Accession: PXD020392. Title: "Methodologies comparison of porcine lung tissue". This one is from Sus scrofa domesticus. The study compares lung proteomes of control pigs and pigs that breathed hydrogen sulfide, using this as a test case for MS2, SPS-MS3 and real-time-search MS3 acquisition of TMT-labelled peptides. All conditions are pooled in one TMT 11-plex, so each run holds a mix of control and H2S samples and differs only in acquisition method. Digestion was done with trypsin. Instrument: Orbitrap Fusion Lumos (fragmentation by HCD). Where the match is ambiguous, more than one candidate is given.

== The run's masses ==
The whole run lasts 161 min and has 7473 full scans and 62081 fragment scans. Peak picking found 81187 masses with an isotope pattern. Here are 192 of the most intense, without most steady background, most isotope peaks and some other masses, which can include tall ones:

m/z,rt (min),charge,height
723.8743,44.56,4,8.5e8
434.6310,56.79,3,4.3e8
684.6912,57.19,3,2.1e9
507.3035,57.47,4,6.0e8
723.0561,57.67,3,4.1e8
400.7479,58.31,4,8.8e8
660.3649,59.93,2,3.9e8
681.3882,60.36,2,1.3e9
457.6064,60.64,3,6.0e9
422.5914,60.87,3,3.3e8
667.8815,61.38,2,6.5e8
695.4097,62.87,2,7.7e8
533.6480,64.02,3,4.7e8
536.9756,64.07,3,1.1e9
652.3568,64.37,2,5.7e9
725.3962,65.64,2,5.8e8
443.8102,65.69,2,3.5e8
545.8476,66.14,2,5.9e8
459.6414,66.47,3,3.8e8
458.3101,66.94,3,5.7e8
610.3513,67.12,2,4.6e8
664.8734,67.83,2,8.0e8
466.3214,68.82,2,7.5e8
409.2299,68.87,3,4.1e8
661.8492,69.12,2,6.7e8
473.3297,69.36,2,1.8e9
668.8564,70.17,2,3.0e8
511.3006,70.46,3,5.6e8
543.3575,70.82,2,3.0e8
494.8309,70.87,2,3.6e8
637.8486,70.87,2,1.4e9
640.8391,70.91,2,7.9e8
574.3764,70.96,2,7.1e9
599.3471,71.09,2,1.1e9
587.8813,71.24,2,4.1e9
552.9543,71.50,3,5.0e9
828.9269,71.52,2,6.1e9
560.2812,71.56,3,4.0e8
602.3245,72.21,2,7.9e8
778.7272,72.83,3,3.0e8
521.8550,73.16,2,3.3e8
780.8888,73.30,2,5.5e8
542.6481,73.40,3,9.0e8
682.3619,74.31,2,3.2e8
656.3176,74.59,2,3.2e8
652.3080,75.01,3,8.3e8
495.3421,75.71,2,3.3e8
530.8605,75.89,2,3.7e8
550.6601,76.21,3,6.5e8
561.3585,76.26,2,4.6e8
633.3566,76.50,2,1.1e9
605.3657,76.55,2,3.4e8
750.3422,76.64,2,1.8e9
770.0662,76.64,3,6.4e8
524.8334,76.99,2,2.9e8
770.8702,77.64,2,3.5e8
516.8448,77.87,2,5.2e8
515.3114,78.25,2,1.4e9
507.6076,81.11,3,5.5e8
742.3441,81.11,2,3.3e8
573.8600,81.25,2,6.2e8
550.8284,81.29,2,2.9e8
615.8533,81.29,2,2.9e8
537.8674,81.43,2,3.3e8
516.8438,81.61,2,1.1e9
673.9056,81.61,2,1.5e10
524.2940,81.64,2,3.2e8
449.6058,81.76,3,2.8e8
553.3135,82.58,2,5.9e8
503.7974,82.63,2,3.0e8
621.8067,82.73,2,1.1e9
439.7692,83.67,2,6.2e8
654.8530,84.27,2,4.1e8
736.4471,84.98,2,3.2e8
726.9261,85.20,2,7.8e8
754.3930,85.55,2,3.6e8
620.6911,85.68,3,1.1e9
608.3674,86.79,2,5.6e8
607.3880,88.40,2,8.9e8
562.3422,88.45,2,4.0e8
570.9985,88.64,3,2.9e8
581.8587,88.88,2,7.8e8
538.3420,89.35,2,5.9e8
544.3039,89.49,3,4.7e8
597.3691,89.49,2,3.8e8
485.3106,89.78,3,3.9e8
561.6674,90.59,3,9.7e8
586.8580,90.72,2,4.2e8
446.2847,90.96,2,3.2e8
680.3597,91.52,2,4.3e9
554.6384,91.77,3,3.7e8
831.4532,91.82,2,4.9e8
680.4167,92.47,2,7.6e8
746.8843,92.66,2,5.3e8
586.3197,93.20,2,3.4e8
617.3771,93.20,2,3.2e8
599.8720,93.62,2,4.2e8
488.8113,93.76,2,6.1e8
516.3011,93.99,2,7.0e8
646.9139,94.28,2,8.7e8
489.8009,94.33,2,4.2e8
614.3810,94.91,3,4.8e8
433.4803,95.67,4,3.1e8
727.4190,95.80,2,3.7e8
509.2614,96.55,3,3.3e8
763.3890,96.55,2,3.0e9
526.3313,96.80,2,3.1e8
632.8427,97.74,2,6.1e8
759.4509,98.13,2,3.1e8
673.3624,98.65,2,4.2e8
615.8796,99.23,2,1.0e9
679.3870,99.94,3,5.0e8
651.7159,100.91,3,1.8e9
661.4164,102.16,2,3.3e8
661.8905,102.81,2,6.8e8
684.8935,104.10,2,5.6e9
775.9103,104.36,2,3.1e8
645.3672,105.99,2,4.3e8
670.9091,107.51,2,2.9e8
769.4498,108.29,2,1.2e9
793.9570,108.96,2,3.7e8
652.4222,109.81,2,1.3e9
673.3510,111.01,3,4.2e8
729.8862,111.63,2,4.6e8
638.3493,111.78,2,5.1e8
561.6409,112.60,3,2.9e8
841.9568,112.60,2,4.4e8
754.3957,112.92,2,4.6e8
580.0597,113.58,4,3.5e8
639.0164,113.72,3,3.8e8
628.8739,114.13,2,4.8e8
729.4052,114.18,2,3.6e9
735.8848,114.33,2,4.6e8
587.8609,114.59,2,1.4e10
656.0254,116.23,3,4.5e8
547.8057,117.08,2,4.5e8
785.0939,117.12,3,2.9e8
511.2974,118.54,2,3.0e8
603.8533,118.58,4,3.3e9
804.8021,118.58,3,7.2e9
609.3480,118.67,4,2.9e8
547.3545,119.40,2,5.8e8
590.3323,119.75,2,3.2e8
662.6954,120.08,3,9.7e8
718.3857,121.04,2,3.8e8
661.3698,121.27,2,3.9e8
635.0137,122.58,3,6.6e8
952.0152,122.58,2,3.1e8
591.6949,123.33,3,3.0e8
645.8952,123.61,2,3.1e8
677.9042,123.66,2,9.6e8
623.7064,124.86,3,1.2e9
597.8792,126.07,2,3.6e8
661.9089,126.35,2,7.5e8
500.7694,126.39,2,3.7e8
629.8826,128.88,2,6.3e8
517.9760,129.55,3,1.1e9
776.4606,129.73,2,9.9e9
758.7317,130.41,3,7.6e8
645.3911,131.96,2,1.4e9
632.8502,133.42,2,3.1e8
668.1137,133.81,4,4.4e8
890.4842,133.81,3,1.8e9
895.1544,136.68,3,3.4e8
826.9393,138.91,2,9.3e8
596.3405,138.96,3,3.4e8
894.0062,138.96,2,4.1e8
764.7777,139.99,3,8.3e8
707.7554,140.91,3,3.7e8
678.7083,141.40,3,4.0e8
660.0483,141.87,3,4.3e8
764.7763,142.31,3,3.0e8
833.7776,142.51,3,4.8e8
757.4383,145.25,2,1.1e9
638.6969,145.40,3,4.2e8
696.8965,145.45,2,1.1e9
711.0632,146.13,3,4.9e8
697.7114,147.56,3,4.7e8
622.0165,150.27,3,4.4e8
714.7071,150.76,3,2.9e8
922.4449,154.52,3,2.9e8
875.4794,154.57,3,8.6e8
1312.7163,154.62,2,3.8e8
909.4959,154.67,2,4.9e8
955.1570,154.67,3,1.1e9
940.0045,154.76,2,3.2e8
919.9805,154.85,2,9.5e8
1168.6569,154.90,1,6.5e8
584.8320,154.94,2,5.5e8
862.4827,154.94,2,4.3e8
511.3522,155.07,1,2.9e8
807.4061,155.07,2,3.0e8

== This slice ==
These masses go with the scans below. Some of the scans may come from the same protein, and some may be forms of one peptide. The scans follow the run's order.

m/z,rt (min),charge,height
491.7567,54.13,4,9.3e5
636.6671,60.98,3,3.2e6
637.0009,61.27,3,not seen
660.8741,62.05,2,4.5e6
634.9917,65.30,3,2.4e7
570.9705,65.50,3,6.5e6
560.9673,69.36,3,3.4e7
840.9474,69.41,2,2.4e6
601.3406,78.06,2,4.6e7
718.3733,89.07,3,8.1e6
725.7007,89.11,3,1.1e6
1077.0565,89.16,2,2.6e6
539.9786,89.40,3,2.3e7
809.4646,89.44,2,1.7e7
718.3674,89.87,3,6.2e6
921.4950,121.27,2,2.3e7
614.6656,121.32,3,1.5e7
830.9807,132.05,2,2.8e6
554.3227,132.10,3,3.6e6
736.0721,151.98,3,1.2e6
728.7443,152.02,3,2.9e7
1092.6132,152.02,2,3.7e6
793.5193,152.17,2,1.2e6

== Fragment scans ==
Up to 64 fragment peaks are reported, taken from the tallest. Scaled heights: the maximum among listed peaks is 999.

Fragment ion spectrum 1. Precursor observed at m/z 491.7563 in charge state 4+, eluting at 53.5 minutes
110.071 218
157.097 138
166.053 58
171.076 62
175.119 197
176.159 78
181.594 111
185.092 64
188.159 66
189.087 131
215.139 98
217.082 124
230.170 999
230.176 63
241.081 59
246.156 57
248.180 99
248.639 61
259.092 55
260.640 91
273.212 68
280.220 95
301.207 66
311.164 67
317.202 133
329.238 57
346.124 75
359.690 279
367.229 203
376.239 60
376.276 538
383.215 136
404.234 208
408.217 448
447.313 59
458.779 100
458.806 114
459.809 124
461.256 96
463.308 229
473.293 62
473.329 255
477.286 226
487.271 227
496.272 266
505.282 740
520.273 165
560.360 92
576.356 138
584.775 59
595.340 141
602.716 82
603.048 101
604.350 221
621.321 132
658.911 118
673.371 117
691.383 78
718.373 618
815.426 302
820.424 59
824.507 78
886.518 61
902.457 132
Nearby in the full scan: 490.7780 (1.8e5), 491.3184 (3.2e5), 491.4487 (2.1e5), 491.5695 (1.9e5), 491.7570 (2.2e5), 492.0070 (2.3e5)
Call: [TMT6plex]-SSTVSEELSPPTHHAR
ID confidence: confident
Protein: Nuclear mitotic apparatus protein 1 (NUMA1, A0A0B8RSH5)
Peak assignments: y1 +R at 175.12, y2 +A at 246.16, y3 +H at 383.22, y4 +H at 520.27, y4++ at 260.64, y5 +T at 621.32, y5++ at 311.16, y6 +P at 718.37, y6++ at 359.69, y7 +P at 815.43, y7++ at 408.22, y8 +S at 902.46, b1 +[TMT6plex]-S at 317.20, b2 +S at 404.23, b3 +T at 505.28, b4 +V at 604.35, b5 +S at 691.38, b6 +E at 820.42, b3-H2O at 487.27, b5-H2O at 673.37, a2 at 376.24, a3 at 477.29, a4 at 576.36, SP-CO internal at 157.10, ST-H2O internal at 171.08, SP internal at 185.09, ST internal at 189.09, SE internal at 217.08, EE-H2O internal at 241.08, EE internal at 259.09, SEE internal at 346.12, imm. H at 110.07, tag ion at 230.17

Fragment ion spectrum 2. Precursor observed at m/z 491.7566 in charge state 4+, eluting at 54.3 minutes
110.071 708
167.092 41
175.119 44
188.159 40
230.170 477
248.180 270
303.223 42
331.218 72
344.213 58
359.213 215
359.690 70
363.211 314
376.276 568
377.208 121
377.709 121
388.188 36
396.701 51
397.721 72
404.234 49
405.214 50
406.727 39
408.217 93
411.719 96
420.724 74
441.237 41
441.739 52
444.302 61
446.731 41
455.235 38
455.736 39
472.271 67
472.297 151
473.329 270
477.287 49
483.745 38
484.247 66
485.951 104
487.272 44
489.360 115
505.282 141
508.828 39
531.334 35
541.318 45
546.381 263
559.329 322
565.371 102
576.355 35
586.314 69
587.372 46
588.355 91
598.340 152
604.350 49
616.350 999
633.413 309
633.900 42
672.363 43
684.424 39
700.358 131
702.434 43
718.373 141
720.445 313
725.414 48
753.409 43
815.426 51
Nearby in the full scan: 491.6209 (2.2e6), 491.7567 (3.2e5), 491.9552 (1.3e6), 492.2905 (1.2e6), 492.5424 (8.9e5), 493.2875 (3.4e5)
Same precursor as scan 1. Recurring here: scan 1's b2, b3, b4, y1, y6, y6++, y7 and y7++.
Call: [TMT6plex]-SSTVSEELSPPTHHAR
ID confidence: leaning
Protein: Nuclear mitotic apparatus protein 1 (NUMA1, A0A0B8RSH5), if the peptide is right
Peak assignments: y1 +R at 175.12, y6 at 718.37, y6++ at 359.69, y7 +P at 815.43, y7++ at 408.22, b2 +[TMT6plex]-SS at 404.23, b3 +T at 505.28, b4 +V at 604.35, y6-H2O at 700.36, b3-H2O at 487.27, a3 at 477.29, a4 at 576.36, imm. H at 110.07, tag ion at 230.17

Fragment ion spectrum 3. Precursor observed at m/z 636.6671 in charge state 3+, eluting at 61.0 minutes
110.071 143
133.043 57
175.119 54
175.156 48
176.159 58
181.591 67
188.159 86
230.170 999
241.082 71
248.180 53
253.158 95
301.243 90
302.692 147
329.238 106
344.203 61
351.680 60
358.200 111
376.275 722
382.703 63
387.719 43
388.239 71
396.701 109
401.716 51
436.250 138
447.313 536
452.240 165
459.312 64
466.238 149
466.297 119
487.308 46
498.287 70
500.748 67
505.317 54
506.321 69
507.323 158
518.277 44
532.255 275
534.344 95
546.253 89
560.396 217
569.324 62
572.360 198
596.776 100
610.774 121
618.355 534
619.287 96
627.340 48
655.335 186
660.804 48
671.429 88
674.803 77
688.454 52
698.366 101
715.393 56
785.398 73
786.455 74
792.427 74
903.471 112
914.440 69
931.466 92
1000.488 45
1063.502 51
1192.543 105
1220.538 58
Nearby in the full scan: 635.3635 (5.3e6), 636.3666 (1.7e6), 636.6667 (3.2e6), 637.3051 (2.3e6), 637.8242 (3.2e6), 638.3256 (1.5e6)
Call: [TMT6plex]-REAESEC[Carbamidomethyl]EQLAK[TMT6plex]
ID confidence: confident
Protein: Nuclear mitotic apparatus protein 1 (NUMA1, A0A0B8RSH5)
Peak assignments: y1 +K[TMT6plex] at 376.28, y2 +A at 447.31, y3 +L at 560.40, y4 +Q at 688.45, b4 at 715.39, b4++ at 358.20, b5++ +S at 401.72, b6 +E at 931.47, b6++ at 466.24, b7++ +C[Carbamidomethyl] at 546.25, b8 +E at 1220.54, b8++ at 610.77, b9++ +Q at 674.80, y4-NH3 at 671.43, b2-NH3 at 498.29, b3-NH3 at 569.32, b4-NH3 at 698.37, b5-NH3 at 785.40, b6-NH3 at 914.44, a6 at 903.47, a8 at 1192.54, imm. C(cam) at 133.04, tag ion at 230.17

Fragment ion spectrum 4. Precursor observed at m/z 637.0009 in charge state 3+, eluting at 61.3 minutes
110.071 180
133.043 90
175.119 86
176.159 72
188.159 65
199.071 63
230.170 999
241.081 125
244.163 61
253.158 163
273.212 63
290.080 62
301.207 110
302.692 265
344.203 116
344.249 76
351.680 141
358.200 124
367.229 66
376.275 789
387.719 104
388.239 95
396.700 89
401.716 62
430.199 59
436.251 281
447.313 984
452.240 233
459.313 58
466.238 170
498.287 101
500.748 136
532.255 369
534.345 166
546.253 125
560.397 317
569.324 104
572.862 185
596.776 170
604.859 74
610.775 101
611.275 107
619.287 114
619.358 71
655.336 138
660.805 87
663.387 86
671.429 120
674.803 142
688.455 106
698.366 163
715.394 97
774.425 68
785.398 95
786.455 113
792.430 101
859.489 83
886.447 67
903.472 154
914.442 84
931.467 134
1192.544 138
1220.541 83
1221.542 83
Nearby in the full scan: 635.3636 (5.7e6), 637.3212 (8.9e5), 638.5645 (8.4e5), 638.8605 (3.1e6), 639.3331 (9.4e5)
Call: [TMT6plex]-REAESEC[Carbamidomethyl]EQLAK[TMT6plex] isolated at M+1
ID confidence: confident
Protein: Nuclear mitotic apparatus protein 1 (NUMA1, A0A0B8RSH5)
Peak assignments: y1 +K[TMT6plex] at 376.28, y2 +A at 447.31, y3 +L at 560.40, y4 +Q at 688.46, b4 at 715.39, b4++ at 358.20, b5++ +S at 401.72, b6 +E at 931.47, b6++ at 466.24, b7++ +C[Carbamidomethyl] at 546.25, b8 +E at 1220.54, b8++ at 610.78, b9++ +Q at 674.80, y4-NH3 at 671.43, b2-NH3 at 498.29, b3-NH3 at 569.32, b4-NH3 at 698.37, b5-NH3 at 785.40, b6-NH3 at 914.44, a6 at 903.47, a8 at 1192.54, imm. C(cam) at 133.04, tag ion at 230.17, b8++ 13C at 611.28, b8 13C at 1221.54

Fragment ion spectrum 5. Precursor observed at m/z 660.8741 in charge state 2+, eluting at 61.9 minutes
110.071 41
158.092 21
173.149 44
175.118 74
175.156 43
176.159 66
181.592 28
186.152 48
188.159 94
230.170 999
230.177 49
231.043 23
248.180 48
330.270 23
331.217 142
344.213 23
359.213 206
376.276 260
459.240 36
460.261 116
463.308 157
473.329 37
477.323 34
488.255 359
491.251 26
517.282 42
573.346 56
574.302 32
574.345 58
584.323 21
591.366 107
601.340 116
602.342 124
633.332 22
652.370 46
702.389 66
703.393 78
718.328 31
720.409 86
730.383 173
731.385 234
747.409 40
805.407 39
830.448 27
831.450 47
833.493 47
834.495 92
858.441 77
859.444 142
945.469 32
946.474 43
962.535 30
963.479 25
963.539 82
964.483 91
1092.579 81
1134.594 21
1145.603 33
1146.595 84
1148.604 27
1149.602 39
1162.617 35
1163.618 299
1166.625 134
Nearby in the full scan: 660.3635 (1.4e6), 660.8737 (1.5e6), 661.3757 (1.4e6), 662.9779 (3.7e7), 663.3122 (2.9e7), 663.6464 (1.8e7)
Call: [TMT6plex]-EELEQSK[TMT6plex]
ID confidence: confident
Protein: Nuclear mitotic apparatus protein 1 (NUMA1, A0A0B8RSH5)
Peak assignments: y1 +K[TMT6plex] at 376.28, y2 +S at 463.31, y3 +Q at 591.37, y4 +E at 720.41, y5 +L at 833.49, y6 +E at 962.54, b1 +[TMT6plex]-E at 359.21, b2 +E at 488.26, b3 +L at 601.34, b4 +E at 730.38, b5 +Q at 858.44, b6 +S at 945.47, y3-NH3 at 574.35, a1 at 331.22, a2 at 460.26, a3 at 573.35, a4 at 702.39, a5 at 830.45, tag ion at 230.17

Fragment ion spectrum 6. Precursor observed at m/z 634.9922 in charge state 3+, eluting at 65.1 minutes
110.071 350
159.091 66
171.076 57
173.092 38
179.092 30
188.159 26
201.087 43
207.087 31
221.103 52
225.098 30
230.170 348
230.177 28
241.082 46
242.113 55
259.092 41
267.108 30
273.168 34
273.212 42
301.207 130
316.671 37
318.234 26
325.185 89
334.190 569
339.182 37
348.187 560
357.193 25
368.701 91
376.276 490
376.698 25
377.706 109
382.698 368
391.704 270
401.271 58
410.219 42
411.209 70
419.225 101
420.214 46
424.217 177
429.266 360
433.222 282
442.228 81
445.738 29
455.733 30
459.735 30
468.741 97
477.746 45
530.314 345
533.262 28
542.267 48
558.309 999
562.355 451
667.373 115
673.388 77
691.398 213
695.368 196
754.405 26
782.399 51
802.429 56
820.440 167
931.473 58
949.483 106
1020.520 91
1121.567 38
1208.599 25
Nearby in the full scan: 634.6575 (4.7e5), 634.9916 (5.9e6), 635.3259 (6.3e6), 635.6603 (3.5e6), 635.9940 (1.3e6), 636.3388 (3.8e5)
Call: [TMT6plex]-AQEHSTAEEEWK[TMT6plex]
ID confidence: confident
Protein: Nuclear mitotic apparatus protein 1 (NUMA1, A0A0B8RSH5)
Peak assignments: y1 +K[TMT6plex] at 376.28, y2 +W at 562.36, y3 +E at 691.40, y4 +E at 820.44, y5 +E at 949.48, y6 +A at 1020.52, y7 +T at 1121.57, y8 +S at 1208.60, b1 +[TMT6plex]-A at 301.21, b2 +Q at 429.27, b3 +E at 558.31, b4 +H at 695.37, b4++ at 348.19, b5 +S at 782.40, b5++ at 391.70, b6++ +T at 442.23, b7++ +A at 477.75, b8++ +E at 542.27, y2-NH3++ at 273.17, y3-H2O at 673.39, y4-H2O at 802.43, y5-H2O at 931.47, b4-H2O++ at 339.18, b5-H2O++ at 382.70, b6-H2O++ at 433.22, b7-H2O++ at 468.74, b8-H2O++ at 533.26, a1 at 273.21, a2 at 401.27, a3 at 530.31, a4 at 667.37, a5 at 754.41, TA internal at 173.09, AE internal at 201.09, HS-H2O internal at 207.09, HS internal at 225.10, EE-H2O internal at 241.08, EE internal at 259.09, EH internal at 267.11, imm. H at 110.07, imm. W at 159.09, tag ion at 230.17

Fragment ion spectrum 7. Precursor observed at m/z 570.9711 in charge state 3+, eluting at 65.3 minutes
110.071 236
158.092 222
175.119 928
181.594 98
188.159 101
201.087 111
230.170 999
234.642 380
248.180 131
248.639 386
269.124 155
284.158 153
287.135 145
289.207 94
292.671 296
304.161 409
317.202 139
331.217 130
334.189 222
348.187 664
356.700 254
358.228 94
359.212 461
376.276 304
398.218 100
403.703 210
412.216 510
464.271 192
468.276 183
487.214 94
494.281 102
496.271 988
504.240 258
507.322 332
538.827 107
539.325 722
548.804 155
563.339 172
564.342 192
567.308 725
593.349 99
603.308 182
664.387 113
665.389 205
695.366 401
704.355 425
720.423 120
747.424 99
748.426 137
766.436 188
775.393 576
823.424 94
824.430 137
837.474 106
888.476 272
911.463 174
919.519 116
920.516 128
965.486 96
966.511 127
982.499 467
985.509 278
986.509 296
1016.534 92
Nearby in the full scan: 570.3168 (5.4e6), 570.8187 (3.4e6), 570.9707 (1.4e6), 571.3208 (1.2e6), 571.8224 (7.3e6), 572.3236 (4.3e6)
Call: [TMT6plex]-EHAQQLATVAEER
ID confidence: confident
Protein: a variant or close relative of Nuclear mitotic apparatus protein 1 (NUMA1, A0A0B8RSH5)
Peak assignments: y1 +R at 175.12, y2 +E at 304.16, y4 +AE at 504.24, y5 +V at 603.31, y6 +T at 704.36, y7 +A at 775.39, y8 +L at 888.48, y9 +Q at 1016.53, b1 +[TMT6plex]-E at 359.21, b2 +H at 496.27, b2++ at 248.64, b3 +A at 567.31, b3++ at 284.16, b4 +Q at 695.37, b4++ at 348.19, b5 +Q at 823.42, b5++ at 412.22, y1-NH3 at 158.09, y2-NH3 at 287.14, y4-NH3 at 487.21, b5-NH3++ at 403.70, a1 at 331.22, a2 at 468.28, AE internal at 201.09, imm. H at 110.07, tag ion at 230.17

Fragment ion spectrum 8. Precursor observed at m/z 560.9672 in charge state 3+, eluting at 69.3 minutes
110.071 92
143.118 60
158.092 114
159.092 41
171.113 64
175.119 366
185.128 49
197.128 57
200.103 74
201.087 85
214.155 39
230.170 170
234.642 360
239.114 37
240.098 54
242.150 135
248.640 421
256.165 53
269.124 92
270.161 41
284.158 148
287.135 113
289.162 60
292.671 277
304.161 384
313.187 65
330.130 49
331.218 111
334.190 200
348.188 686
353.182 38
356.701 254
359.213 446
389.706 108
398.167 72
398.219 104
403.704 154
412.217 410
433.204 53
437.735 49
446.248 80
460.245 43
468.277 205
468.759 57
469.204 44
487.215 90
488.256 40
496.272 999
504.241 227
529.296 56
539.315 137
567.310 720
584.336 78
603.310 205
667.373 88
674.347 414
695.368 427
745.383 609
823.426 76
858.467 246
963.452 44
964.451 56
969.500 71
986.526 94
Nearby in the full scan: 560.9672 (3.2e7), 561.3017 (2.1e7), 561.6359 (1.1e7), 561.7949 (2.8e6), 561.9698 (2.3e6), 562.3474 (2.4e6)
Call: [TMT6plex]-EHAQQLAAVAEER
ID confidence: confident
Protein: Nuclear mitotic apparatus protein 1 (NUMA1, A0A0B8RSH5)
Peak assignments: y1 +R at 175.12, y2 +E at 304.16, y3 +E at 433.20, y4 +A at 504.24, y5 +V at 603.31, y6 +A at 674.35, y7 +A at 745.38, y8 +L at 858.47, y9 +Q at 986.53, b1 +[TMT6plex]-E at 359.21, b2 +H at 496.27, b2++ at 248.64, b3 +A at 567.31, b3++ at 284.16, b4 +Q at 695.37, b4++ at 348.19, b5 +Q at 823.43, b5++ at 412.22, b6++ +L at 468.76, y1-NH3 at 158.09, y2-NH3 at 287.14, y4-NH3 at 487.22, y9-NH3 at 969.50, b5-NH3++ at 403.70, b6-NH3++ at 460.25, a1 at 331.22, a2 at 468.28, a3 at 539.32, a4 at 667.37, AV-CO internal at 143.12, AV internal at 171.11, LA internal at 185.13, AQ internal at 200.10, AE internal at 201.09, QL-CO internal at 214.16, QL internal at 242.15, LAA internal at 256.17, QLA internal at 313.19, AEE internal at 330.13, imm. H at 110.07, tag ion at 230.17

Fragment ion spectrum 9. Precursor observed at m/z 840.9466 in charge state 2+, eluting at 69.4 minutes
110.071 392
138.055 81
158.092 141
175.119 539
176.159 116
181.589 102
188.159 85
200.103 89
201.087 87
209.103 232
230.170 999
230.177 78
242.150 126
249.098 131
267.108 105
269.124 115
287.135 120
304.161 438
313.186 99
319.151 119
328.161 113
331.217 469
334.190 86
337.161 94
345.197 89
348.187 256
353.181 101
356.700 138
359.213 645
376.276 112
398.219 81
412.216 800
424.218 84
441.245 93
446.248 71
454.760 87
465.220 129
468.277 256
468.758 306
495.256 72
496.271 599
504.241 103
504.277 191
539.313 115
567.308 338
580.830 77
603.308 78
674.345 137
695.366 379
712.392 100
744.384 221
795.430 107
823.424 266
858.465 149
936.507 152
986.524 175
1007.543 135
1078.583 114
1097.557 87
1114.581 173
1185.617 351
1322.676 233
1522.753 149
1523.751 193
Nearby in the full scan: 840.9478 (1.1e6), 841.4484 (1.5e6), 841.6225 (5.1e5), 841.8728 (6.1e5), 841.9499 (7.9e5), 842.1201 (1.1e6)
Same neutral mass as scan 8, at another charge and at about the same time. Shared peaks include that scan's b6++, y1, y2, y4, y5, y6, y8 and y9.
Call: [TMT6plex]-EHAQQLAAVAEER
ID confidence: confident
Protein: Nuclear mitotic apparatus protein 1 (NUMA1, A0A0B8RSH5)
Peak assignments: y1 +R at 175.12, y2 +E at 304.16, y4 +AE at 504.24, y5 +V at 603.31, y6 +A at 674.35, y8 +LA at 858.47, y9 +Q at 986.52, y10 +Q at 1114.58, y11 +A at 1185.62, y12 +H at 1322.68, b1 +[TMT6plex]-E at 359.21, b2 +H at 496.27, b3 +A at 567.31, b4 +Q at 695.37, b5 +Q at 823.42, b6 +L at 936.51, b6++ at 468.76, b7 +A at 1007.54, b7++ at 504.28, b8 +A at 1078.58, y1-NH3 at 158.09, y2-NH3 at 287.14, y10-NH3 at 1097.56, a1 at 331.22, a2 at 468.28, a3 at 539.31, a5 at 795.43, AQ internal at 200.10, AE internal at 201.09, HA internal at 209.10, QL internal at 242.15, QLA internal at 313.19, AQQ internal at 328.16, HAQ internal at 337.16, AQQL internal at 441.25, HAQQ internal at 465.22, imm. H at 110.07, tag ion at 230.17

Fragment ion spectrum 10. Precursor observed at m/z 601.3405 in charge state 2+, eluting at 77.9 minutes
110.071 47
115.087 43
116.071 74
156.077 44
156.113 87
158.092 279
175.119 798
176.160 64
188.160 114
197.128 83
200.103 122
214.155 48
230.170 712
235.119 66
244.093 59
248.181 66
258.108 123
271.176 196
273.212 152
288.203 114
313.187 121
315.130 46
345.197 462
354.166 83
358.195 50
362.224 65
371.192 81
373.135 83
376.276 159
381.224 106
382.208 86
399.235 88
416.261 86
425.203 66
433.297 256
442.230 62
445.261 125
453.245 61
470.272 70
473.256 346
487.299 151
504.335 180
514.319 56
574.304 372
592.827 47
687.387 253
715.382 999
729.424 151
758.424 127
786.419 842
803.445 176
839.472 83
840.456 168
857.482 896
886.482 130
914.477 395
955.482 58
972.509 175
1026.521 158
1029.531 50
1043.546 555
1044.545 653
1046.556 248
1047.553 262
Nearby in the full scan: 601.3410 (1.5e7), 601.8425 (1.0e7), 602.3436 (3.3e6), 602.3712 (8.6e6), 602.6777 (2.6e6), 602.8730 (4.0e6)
Call: [TMT6plex]-DQELAQLR
ID confidence: fairly confident
Protein: Nuclear mitotic apparatus protein 1 (NUMA1, A0A0B8RSH5)
Peak assignments: y1 +R at 175.12, y2 +L at 288.20, y3 +Q at 416.26, y4 +A at 487.30, y6 +EL at 729.42, y7 +Q at 857.48, b1 +[TMT6plex]-D at 345.20, b2 +Q at 473.26, b4 +EL at 715.38, b5 +A at 786.42, b6 +Q at 914.48, y1-NH3 at 158.09, y2-NH3 at 271.18, y3-NH3 at 399.24, y4-NH3 at 470.27, y7-H2O at 839.47, y7-NH3 at 840.46, a2 at 445.26, a3 at 574.30, a4 at 687.39, a5 at 758.42, a6 at 886.48, parent-NH3++ at 592.83, AQ internal at 200.10, QE internal at 258.11, LAQ internal at 313.19, QEL internal at 371.19, QELA internal at 442.23, tag ion at 230.17

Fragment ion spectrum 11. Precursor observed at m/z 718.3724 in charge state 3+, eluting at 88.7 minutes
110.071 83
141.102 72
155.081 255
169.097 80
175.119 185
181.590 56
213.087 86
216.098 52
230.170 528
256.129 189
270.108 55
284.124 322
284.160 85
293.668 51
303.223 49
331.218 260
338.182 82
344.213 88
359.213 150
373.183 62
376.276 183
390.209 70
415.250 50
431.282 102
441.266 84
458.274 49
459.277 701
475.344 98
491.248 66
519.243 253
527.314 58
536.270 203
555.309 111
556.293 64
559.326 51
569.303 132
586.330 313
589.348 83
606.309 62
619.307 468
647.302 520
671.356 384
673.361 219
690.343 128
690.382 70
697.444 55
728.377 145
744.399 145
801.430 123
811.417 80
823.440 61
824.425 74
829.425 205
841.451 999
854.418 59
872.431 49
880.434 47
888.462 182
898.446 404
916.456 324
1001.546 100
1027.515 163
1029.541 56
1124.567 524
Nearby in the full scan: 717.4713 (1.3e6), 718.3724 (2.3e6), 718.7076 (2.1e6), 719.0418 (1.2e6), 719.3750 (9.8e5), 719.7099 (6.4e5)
Call: [TMT6plex]-TQPDGTSIPGEPASPVSQR
ID confidence: confident
Protein: Nuclear mitotic apparatus protein 1 (NUMA1, A0A0B8RSH5)
Peak assignments: y1 +R at 175.12, y3 +SQ at 390.21, y5 +PV at 586.33, y5++ at 293.67, y6 +S at 673.36, y7 +A at 744.40, y8 +P at 841.45, y10 +GE at 1027.52, y11 +P at 1124.57, b1 +[TMT6plex]-T at 331.22, b2 +Q at 459.28, b4 +PD at 671.36, b5 +G at 728.38, b6 +T at 829.43, b7 +S at 916.46, b8 +I at 1029.54, y3-NH3 at 373.18, y5-NH3 at 569.30, y8-H2O at 823.44, y8-NH3 at 824.43, b2-H2O at 441.27, b6-H2O at 811.42, b7-H2O at 898.45, a1 at 303.22, a2 at 431.28, a6 at 801.43, a7 at 888.46, a8 at 1001.55, PA-CO internal at 141.10, PG internal at 155.08, PA internal at 169.10, PD internal at 213.09, SQ internal at 216.10, PAS internal at 256.13, PDG internal at 270.11, PGE internal at 284.12, SPV internal at 284.16, tag ion at 230.17

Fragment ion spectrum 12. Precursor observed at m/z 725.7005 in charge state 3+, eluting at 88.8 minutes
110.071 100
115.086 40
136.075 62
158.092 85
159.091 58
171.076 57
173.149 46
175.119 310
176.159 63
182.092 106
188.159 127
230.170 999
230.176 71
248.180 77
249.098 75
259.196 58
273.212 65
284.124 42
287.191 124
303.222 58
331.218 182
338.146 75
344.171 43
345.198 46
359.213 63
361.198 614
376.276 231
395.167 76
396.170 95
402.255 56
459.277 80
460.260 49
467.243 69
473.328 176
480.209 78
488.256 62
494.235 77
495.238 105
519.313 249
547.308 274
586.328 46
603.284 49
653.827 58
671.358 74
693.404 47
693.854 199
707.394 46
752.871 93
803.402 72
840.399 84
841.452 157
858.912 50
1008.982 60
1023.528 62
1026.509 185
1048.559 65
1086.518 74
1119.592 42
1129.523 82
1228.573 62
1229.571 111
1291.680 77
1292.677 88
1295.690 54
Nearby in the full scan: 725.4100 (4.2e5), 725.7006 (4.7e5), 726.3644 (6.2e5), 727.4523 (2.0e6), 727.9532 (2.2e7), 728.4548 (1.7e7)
Call: [TMT6plex]-TQPDGTSIPGEPASPVSQR + a sodium ion in place of a proton (+21.982 Da) (site open)
ID confidence: tentative
Protein: Nuclear mitotic apparatus protein 1 (NUMA1, A0A0B8RSH5), if the peptide is right
Peak assignments: y1 +R at 175.12, y5 at 586.33, y8 +PAS at 841.45, y15++ at 752.87, y17++ +PD at 858.91, b1 +[TMT6plex]-T at 331.22, b2 +Q at 459.28, b4 +PD at 671.36, y1-NH3 at 158.09, y11-NH3 at 1129.52, a1 at 303.22, tag ion at 230.17

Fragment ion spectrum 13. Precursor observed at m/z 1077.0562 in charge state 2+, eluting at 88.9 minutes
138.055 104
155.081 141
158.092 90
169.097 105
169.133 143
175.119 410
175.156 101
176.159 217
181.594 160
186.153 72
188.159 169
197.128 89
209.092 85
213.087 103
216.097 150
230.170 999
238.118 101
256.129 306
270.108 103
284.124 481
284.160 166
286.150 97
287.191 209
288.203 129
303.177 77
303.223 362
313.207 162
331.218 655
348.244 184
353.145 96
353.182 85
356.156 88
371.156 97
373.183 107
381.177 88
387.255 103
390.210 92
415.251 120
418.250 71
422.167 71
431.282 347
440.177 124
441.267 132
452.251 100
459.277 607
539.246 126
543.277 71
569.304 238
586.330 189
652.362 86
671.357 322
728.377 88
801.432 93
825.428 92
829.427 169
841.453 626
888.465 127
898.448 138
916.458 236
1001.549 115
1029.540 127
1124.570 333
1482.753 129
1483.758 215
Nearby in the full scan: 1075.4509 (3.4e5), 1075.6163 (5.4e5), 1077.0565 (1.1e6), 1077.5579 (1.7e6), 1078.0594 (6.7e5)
The same neutral mass as scan 11, at another charge and at about the same time. Shared peaks include that scan's b6, b7, b8, y1, y3, y5, y8 and y11.
Call: [TMT6plex]-TQPDGTSIPGEPASPVSQR
ID confidence: confident
Protein: Nuclear mitotic apparatus protein 1 (NUMA1, A0A0B8RSH5)
Peak assignments: y1 +R at 175.12, y2 +Q at 303.18, y3 +S at 390.21, y5 +PV at 586.33, y8 +PAS at 841.45, y11 +PGE at 1124.57, y15 at 1482.75, b1 +[TMT6plex]-T at 331.22, b2 +Q at 459.28, b4 +PD at 671.36, b5 +G at 728.38, b6 +T at 829.43, b7 +S at 916.46, b8 +I at 1029.54, y1-NH3 at 158.09, y2-NH3 at 286.15, y3-NH3 at 373.18, y5-NH3 at 569.30, b2-H2O at 441.27, b7-H2O at 898.45, a1 at 303.22, a2 at 431.28, a6 at 801.43, a7 at 888.47, a8 at 1001.55, PG internal at 155.08, PA internal at 169.10, PV-CO internal at 169.13, PV internal at 197.13, PD internal at 213.09, SQ internal at 216.10, PAS-H2O internal at 238.12, PAS internal at 256.13, PDG internal at 270.11, PGE internal at 284.12, SPV internal at 284.16, PASP internal at 353.18, PDGT internal at 371.16, PGEP internal at 381.18, PASPV internal at 452.25, PGEPAS internal at 539.25, tag ion at 230.17, y15 13C at 1483.76

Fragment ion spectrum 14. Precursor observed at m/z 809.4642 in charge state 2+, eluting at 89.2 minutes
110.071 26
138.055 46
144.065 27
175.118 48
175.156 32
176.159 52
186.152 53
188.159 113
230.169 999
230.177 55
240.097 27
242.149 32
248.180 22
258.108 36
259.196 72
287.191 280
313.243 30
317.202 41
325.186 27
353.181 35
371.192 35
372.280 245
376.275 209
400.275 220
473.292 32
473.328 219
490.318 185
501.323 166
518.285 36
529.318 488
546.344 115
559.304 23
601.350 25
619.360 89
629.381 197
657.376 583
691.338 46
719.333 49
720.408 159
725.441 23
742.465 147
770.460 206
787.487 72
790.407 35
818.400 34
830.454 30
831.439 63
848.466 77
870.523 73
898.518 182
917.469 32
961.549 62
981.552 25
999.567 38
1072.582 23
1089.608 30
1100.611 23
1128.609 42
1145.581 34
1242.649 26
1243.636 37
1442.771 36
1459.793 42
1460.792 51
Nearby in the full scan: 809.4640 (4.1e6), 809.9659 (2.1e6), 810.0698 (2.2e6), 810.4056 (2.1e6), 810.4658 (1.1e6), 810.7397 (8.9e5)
Call: [TMT6plex]-GLEQLQTENK[TMT6plex]
ID confidence: confident
Protein: Nuclear mitotic apparatus protein 1 (NUMA1, A0A0B8RSH5)
Peak assignments: y1 +K[TMT6plex] at 376.28, y2 +N at 490.32, y3 +E at 619.36, y4 +T at 720.41, y5 +Q at 848.47, y6 +L at 961.55, y7 +Q at 1089.61, b1 +[TMT6plex]-G at 287.19, b2 +L at 400.28, b3 +E at 529.32, b4 +Q at 657.38, b5 +L at 770.46, b6 +Q at 898.52, b7 +T at 999.57, b8 +E at 1128.61, b9 +N at 1242.65, y2-NH3 at 473.29, y3-H2O at 601.35, y5-H2O at 830.45, y5-NH3 at 831.44, y7-NH3 at 1072.58, b7-H2O at 981.55, a1 at 259.20, a2 at 372.28, a3 at 501.32, a4 at 629.38, a5 at 742.47, a6 at 870.52, a8 at 1100.61, EQ-H2O internal at 240.10, QL internal at 242.15, EQ internal at 258.11, LEQ-H2O internal at 353.18, LEQ internal at 371.19, tag ion at 230.17

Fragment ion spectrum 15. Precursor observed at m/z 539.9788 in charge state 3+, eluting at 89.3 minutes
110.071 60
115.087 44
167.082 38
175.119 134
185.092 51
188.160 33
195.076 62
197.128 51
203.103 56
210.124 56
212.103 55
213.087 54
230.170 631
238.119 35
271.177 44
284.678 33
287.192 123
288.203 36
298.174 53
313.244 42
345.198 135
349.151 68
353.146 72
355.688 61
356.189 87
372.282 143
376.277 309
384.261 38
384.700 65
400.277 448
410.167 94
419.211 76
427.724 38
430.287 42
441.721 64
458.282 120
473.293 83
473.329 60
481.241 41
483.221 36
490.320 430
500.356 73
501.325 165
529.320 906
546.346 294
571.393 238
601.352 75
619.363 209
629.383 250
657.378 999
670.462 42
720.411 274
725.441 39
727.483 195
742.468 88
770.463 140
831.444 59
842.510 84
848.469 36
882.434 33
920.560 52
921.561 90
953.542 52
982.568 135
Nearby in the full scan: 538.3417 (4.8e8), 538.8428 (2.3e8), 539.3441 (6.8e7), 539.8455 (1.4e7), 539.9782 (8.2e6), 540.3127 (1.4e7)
The same neutral mass as scan 14, at another charge and at about the same time. The peaks in common include that scan's b3, b4, b5, y1, y2, y3, y4 and y5.
Call: [TMT6plex]-GLEQLQTENK[TMT6plex]
ID confidence: confident
Protein: Nuclear mitotic apparatus protein 1 (NUMA1, A0A0B8RSH5)
Peak assignments: y1 +K[TMT6plex] at 376.28, y2 +N at 490.32, y3 +E at 619.36, y4 +T at 720.41, y5 +Q at 848.47, b1 +[TMT6plex]-G at 287.19, b2 +L at 400.28, b3 +E at 529.32, b4 +Q at 657.38, b5 +L at 770.46, y2-NH3 at 473.29, y3-H2O at 601.35, y5-NH3 at 831.44, a2 at 372.28, a3 at 501.33, a4 at 629.38, a5 at 742.47, tag ion at 230.17

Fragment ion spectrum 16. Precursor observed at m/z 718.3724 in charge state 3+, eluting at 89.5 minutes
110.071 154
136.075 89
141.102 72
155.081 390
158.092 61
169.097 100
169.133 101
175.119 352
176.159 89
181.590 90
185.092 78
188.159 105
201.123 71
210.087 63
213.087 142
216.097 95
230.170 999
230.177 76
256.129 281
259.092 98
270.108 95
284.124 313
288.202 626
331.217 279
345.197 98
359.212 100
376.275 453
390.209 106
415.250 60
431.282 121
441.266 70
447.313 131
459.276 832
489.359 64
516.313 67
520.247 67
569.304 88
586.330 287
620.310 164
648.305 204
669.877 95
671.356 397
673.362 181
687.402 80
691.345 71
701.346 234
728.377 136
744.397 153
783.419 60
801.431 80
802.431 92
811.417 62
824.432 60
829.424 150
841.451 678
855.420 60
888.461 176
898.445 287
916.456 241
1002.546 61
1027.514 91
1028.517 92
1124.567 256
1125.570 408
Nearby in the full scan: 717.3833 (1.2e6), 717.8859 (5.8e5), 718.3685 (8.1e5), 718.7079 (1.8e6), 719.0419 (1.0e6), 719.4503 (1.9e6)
Same precursor as scan 11. Shared peaks include that scan's y1, y3, y5, y6, y7, y8, y10 and y11.
Call: [TMT6plex]-TQPDGTSIPGEPASPVSQR
ID confidence: confident
Protein: Nuclear mitotic apparatus protein 1 (NUMA1, A0A0B8RSH5)
Peak assignments: y1 +R at 175.12, y3 +SQ at 390.21, y5 +PV at 586.33, y6 +S at 673.36, y7 +A at 744.40, y8 +P at 841.45, y10 +GE at 1027.51, y11 +P at 1124.57, b1 +[TMT6plex]-T at 331.22, b2 +Q at 459.28, b4 +PD at 671.36, b5 +G at 728.38, b6 +T at 829.42, b7 +S at 916.46, y1-NH3 at 158.09, y5-NH3 at 569.30, y8-NH3 at 824.43, b2-H2O at 441.27, b6-H2O at 811.42, b7-H2O at 898.45, a2 at 431.28, a6 at 801.43, a7 at 888.46, PA-CO internal at 141.10, PG internal at 155.08, PA internal at 169.10, SP internal at 185.09, SI internal at 201.12, PD internal at 213.09, SQ internal at 216.10, PAS internal at 256.13, PDG internal at 270.11, PGE internal at 284.12, tag ion at 230.17, y10 13C at 1028.52

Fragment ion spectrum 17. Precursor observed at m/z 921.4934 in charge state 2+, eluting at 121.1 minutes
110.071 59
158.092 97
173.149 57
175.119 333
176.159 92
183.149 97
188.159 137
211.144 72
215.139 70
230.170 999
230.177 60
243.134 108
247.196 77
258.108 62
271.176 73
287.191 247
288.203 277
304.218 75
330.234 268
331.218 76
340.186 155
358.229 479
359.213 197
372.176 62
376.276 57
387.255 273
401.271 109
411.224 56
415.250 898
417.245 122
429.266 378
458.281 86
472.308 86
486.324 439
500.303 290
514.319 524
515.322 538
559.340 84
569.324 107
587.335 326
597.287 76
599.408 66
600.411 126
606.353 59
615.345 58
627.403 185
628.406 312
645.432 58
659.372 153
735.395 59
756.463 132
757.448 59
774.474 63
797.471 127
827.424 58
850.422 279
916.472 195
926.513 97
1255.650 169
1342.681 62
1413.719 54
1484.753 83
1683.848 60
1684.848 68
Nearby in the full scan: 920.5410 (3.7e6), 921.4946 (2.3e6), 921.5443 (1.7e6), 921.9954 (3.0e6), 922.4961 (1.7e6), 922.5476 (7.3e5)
Call: [TMT6plex]-QAASPLEAGELEELR
ID confidence: confident
Protein: Nuclear mitotic apparatus protein 1 (NUMA1, A0A0B8RSH5)
Peak assignments: y1 +R at 175.12, y2 +L at 288.20, y3 +E at 417.25, y5 +LE at 659.37, y8 +AGE at 916.47, y11 +PLE at 1255.65, y12 +S at 1342.68, y13 +A at 1413.72, y14 +A at 1484.75, b1 +[TMT6plex]-Q at 358.23, b2 +A at 429.27, b3 +A at 500.30, b4 +S at 587.34, b6 +PL at 797.47, b7 +E at 926.51, y1-NH3 at 158.09, y2-NH3 at 271.18, y7-H2O at 827.42, b4-H2O at 569.32, a1 at 330.23, a2 at 401.27, a3 at 472.31, a4 at 559.34, EAG internal at 258.11, PLE internal at 340.19, ELE internal at 372.18, PLEA internal at 411.22, PLEAGE internal at 597.29, tag ion at 230.17

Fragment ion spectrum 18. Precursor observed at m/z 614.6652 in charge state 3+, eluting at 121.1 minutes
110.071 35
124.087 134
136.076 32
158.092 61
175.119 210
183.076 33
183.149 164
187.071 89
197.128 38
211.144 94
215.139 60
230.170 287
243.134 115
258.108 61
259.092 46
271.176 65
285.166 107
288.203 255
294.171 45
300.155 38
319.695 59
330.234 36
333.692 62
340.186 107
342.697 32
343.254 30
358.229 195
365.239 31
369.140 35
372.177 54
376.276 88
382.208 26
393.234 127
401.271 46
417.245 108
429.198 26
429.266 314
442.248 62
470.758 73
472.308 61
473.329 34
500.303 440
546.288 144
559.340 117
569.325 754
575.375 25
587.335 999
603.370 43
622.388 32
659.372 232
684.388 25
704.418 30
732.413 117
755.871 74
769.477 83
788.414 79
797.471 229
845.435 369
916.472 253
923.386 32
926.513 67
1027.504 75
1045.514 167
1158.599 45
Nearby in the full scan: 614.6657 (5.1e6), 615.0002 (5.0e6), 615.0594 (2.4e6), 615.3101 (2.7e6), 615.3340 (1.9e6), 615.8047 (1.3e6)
Same neutral mass as scan 17, in a different charge state and at about the same time. Shared peaks include scan 17's b4, b6, b7, y1, y2, y3, y5 and y8.
Call: [TMT6plex]-QAASPLEAGELEELR
ID confidence: confident
Protein: Nuclear mitotic apparatus protein 1 (NUMA1, A0A0B8RSH5)
Peak assignments: y1 +R at 175.12, y2 +L at 288.20, y3 +E at 417.25, y4 +E at 546.29, y5 +L at 659.37, y6 +E at 788.41, y7 +G at 845.44, y8 +A at 916.47, y9 +E at 1045.51, y10 +L at 1158.60, b1 +[TMT6plex]-Q at 358.23, b2 +A at 429.27, b3 +A at 500.30, b4 +S at 587.34, b5 +P at 684.39, b6 +L at 797.47, b7 +E at 926.51, y1-NH3 at 158.09, y2-NH3 at 271.18, y9-H2O at 1027.50, b4-H2O at 569.33, a1 at 330.23, a2 at 401.27, a3 at 472.31, a4 at 559.34, a6 at 769.48, PL-CO internal at 183.15, GE internal at 187.07, PL internal at 211.14, LE-CO internal at 215.14, LE internal at 243.13, EAG internal at 258.11, EE internal at 259.09, GEL internal at 300.16, PLE internal at 340.19, ELE internal at 372.18, GELE internal at 429.20, tag ion at 230.17

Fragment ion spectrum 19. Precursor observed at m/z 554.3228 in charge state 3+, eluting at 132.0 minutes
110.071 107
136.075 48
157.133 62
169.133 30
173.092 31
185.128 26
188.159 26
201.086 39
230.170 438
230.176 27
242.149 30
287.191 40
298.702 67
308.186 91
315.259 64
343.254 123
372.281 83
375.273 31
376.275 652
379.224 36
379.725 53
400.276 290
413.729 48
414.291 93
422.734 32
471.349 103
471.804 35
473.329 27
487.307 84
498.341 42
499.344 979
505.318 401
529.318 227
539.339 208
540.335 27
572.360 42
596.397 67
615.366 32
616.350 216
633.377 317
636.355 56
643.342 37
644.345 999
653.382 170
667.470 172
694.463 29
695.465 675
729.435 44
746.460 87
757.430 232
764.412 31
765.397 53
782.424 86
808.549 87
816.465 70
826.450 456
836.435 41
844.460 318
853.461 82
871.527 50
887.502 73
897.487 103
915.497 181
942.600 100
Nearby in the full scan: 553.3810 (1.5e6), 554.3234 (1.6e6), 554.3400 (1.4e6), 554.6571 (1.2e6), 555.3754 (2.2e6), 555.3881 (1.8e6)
Call: [TMT6plex]-LADDLSALQEK[TMT6plex]
ID confidence: confident
Protein: Nuclear mitotic apparatus protein 1 (NUMA1, A0A0B8RSH5)
Peak assignments: y1 +K[TMT6plex] at 376.28, y2 +E at 505.32, y3 +Q at 633.38, y4 +L at 746.46, b1 +[TMT6plex]-L at 343.25, b2 +A at 414.29, b3 +D at 529.32, b4 +D at 644.35, b5 +L at 757.43, b6 +S at 844.46, b7 +A at 915.50, y2-H2O at 487.31, y3-H2O at 615.37, y3-NH3 at 616.35, y3-H2O++ at 308.19, y4-NH3 at 729.44, y6-NH3 at 887.50, b6-H2O at 826.45, b7-H2O at 897.49, a1 at 315.26, a6 at 816.47, AL-CO internal at 157.13, AL internal at 185.13, LQ internal at 242.15, tag ion at 230.17

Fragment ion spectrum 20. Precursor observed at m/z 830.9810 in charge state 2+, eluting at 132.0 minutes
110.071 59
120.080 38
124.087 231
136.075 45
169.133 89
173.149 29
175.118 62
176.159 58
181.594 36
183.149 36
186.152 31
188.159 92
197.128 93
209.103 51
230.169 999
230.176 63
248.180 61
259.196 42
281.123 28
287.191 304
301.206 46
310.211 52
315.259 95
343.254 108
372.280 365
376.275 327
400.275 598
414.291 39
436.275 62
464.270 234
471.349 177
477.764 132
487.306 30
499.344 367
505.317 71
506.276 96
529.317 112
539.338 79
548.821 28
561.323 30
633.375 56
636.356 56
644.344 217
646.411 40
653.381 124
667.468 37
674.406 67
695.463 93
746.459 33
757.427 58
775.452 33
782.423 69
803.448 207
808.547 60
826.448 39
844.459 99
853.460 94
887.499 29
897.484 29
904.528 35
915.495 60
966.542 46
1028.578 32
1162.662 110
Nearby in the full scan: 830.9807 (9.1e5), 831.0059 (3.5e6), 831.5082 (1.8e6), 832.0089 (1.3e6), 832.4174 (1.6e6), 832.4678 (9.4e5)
Same neutral mass as scan 19, at another charge and at about the same time. Shared peaks include that scan's b4, b5, b6, b7, y1, y2, y3 and y4.
Call: [TMT6plex]-LADDLSALQEK[TMT6plex]
ID confidence: confident
Protein: Nuclear mitotic apparatus protein 1 (NUMA1, A0A0B8RSH5)
Peak assignments: y1 +K[TMT6plex] at 376.28, y2 +E at 505.32, y3 +Q at 633.38, y4 +L at 746.46, y6 +SA at 904.53, b1 +[TMT6plex]-L at 343.25, b2 +A at 414.29, b3 +D at 529.32, b4 +D at 644.34, b5 +L at 757.43, b6 +S at 844.46, b7 +A at 915.50, b8 +L at 1028.58, y2-H2O at 487.31, y6-NH3 at 887.50, b6-H2O at 826.45, b7-H2O at 897.48, a1 at 315.26, tag ion at 230.17

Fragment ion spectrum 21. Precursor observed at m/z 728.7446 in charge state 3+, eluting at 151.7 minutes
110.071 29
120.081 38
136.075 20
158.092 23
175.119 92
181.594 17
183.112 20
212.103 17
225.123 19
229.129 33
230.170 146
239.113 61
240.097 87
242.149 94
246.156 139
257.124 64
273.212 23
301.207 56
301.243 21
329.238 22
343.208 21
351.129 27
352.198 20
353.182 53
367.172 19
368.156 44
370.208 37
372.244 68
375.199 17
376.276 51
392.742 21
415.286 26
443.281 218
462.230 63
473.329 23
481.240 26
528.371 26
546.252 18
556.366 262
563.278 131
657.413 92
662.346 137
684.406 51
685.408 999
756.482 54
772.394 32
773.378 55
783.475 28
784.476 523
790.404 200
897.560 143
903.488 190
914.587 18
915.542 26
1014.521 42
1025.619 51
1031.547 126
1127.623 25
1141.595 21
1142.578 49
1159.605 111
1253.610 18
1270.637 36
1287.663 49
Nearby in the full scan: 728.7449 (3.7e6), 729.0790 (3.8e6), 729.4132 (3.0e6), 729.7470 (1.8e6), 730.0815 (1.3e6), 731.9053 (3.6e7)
Call: [TMT6plex]-AAALEVLQQQLQVTSEAR
ID confidence: confident
Protein: Nuclear mitotic apparatus protein 1 (NUMA1, A0A0B8RSH5)
Peak assignments: y1 +R at 175.12, y2 +A at 246.16, y3 +E at 375.20, y4 +S at 462.23, y5 +T at 563.28, y6 +V at 662.35, y7 +Q at 790.40, y8 +L at 903.49, y9 +Q at 1031.55, y10 +Q at 1159.61, y11 +Q at 1287.66, b1 +[TMT6plex]-A at 301.21, b2 +A at 372.24, b3 +A at 443.28, b4 +L at 556.37, b5 +E at 685.41, b6 +V at 784.48, b7 +L at 897.56, b8 +Q at 1025.62, y1-NH3 at 158.09, y2-NH3 at 229.13, y5-NH3 at 546.25, y7-H2O at 772.39, y7-NH3 at 773.38, y9-NH3 at 1014.52, y10-H2O at 1141.60, y10-NH3 at 1142.58, y11-NH3 at 1270.64, a1 at 273.21, a3 at 415.29, a4 at 528.37, a5 at 657.41, a6 at 756.48, LQ internal at 242.15, QQ internal at 257.12, LQQ internal at 370.21, tag ion at 230.17

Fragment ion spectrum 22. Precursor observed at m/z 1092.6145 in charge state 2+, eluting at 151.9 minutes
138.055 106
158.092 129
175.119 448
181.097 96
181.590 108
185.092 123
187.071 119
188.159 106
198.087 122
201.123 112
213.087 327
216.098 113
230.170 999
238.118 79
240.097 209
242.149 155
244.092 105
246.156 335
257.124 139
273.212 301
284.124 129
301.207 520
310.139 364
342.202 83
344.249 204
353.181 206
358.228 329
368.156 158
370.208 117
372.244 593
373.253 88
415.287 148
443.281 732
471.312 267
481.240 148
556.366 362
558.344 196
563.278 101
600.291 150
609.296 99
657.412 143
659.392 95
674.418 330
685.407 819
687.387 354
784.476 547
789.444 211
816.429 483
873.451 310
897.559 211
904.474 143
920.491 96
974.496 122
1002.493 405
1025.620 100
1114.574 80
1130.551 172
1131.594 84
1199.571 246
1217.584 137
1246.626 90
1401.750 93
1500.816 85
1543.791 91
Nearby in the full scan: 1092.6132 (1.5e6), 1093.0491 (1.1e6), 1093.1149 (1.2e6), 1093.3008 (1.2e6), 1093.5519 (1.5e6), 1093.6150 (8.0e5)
The same neutral mass as scan 21, at another charge and at about the same time. Recurring here: that scan's b4, b5, b6, b7, b8, y1, y2 and y5.
Call: [TMT6plex]-AAALEVLQQQLQVTSEAR
ID confidence: confident
Protein: Nuclear mitotic apparatus protein 1 (NUMA1, A0A0B8RSH5)
Peak assignments: y1 +R at 175.12, y2 +A at 246.16, y5 +TSE at 563.28, b1 +[TMT6plex]-A at 301.21, b2 +A at 372.24, b3 +A at 443.28, b4 +L at 556.37, b5 +E at 685.41, b6 +V at 784.48, b7 +L at 897.56, b8 +Q at 1025.62, y1-NH3 at 158.09, a1 at 273.21, a2 at 344.25, a3 at 415.29, a5 at 657.41, LEV internal at 342.20, LQQ internal at 370.21, tag ion at 230.17

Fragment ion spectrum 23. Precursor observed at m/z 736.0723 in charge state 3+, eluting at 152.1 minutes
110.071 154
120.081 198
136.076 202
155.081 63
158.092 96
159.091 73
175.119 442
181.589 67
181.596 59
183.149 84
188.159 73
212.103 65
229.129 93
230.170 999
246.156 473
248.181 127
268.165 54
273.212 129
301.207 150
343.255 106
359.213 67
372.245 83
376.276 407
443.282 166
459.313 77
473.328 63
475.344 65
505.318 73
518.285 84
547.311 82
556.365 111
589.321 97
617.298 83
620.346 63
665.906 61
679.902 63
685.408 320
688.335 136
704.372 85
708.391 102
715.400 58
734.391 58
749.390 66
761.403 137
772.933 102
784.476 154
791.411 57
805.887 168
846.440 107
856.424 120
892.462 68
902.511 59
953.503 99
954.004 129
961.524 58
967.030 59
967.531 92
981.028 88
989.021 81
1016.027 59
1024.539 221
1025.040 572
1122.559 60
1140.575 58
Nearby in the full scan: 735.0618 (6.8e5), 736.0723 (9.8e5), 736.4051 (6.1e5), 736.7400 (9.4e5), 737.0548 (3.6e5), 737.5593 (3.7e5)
Call: unidentified

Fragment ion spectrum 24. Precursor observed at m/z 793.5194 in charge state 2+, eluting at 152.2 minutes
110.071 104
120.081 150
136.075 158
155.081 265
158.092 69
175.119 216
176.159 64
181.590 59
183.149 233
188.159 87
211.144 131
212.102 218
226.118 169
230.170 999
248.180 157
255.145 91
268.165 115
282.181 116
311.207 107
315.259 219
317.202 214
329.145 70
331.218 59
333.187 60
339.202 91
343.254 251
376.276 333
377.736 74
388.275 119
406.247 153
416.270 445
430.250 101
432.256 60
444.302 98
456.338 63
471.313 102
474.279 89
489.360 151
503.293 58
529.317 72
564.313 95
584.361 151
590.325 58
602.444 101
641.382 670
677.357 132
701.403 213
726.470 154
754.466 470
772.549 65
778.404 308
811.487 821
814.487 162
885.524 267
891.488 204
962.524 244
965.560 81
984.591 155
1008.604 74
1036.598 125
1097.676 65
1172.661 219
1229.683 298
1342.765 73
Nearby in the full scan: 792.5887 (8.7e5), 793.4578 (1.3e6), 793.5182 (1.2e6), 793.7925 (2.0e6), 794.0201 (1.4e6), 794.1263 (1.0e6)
Call: [TMT6plex]-IQTELAVILK[TMT6plex]
ID confidence: confident
Protein: Nuclear mitotic apparatus protein 1 (NUMA1, A0A0B8RSH5)
Peak assignments: y1 +K[TMT6plex] at 376.28, y2 +L at 489.36, y3 +I at 602.44, y5 +AV at 772.55, b1 +[TMT6plex]-I at 343.25, b2 +Q at 471.31, b4 +TE at 701.40, b5 +L at 814.49, b6 +A at 885.52, b7 +V at 984.59, b8 +I at 1097.68, a1 at 315.26, tag ion at 230.17

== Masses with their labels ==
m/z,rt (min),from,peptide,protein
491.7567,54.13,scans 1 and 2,[TMT6plex]-SSTVSEELSPPTHHAR,NUMA1
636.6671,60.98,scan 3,[TMT6plex]-REAESEC[Carbamidomethyl]EQLAK[TMT6plex],NUMA1
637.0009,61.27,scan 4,[TMT6plex]-REAESEC[Carbamidomethyl]EQLAK[TMT6plex] isolated at M+1,NUMA1
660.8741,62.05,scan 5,[TMT6plex]-EELEQSK[TMT6plex],NUMA1
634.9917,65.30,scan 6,[TMT6plex]-AQEHSTAEEEWK[TMT6plex],NUMA1
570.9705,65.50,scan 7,[TMT6plex]-EHAQQLATVAEER,a variant or close relative of NUMA1
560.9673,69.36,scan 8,[TMT6plex]-EHAQQLAAVAEER,NUMA1
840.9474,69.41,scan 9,[TMT6plex]-EHAQQLAAVAEER,NUMA1
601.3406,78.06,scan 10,[TMT6plex]-DQELAQLR,NUMA1
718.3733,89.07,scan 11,[TMT6plex]-TQPDGTSIPGEPASPVSQR,NUMA1
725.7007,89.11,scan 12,[TMT6plex]-TQPDGTSIPGEPASPVSQR with a sodium ion in place of a proton (+21.982 Da) (unlocalised) (only a guess),"NUMA1, if the peptide is right"
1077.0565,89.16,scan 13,[TMT6plex]-TQPDGTSIPGEPASPVSQR,NUMA1
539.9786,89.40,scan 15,[TMT6plex]-GLEQLQTENK[TMT6plex],NUMA1
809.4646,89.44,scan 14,[TMT6plex]-GLEQLQTENK[TMT6plex],NUMA1
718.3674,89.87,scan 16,[TMT6plex]-TQPDGTSIPGEPASPVSQR,NUMA1
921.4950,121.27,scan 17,[TMT6plex]-QAASPLEAGELEELR,NUMA1
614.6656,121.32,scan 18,[TMT6plex]-QAASPLEAGELEELR,NUMA1
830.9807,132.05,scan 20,[TMT6plex]-LADDLSALQEK[TMT6plex],NUMA1
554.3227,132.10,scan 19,[TMT6plex]-LADDLSALQEK[TMT6plex],NUMA1
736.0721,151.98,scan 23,unlabelled,-
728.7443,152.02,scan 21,[TMT6plex]-AAALEVLQQQLQVTSEAR,NUMA1
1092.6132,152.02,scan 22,[TMT6plex]-AAALEVLQQQLQVTSEAR,NUMA1
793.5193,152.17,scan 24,[TMT6plex]-IQTELAVILK[TMT6plex],NUMA1

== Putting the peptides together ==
- Scans 1, 3, 4, 5, 6, 7, 8, 9, 10, 11, 13, 14, 15, 16, 17, 18, 19, 20, 21, 22 and 24: 13 peptides of Nuclear mitotic apparatus protein 1 (NUMA1, A0A0B8RSH5) or of its close relatives. Scans 2 and 12 may belong here too.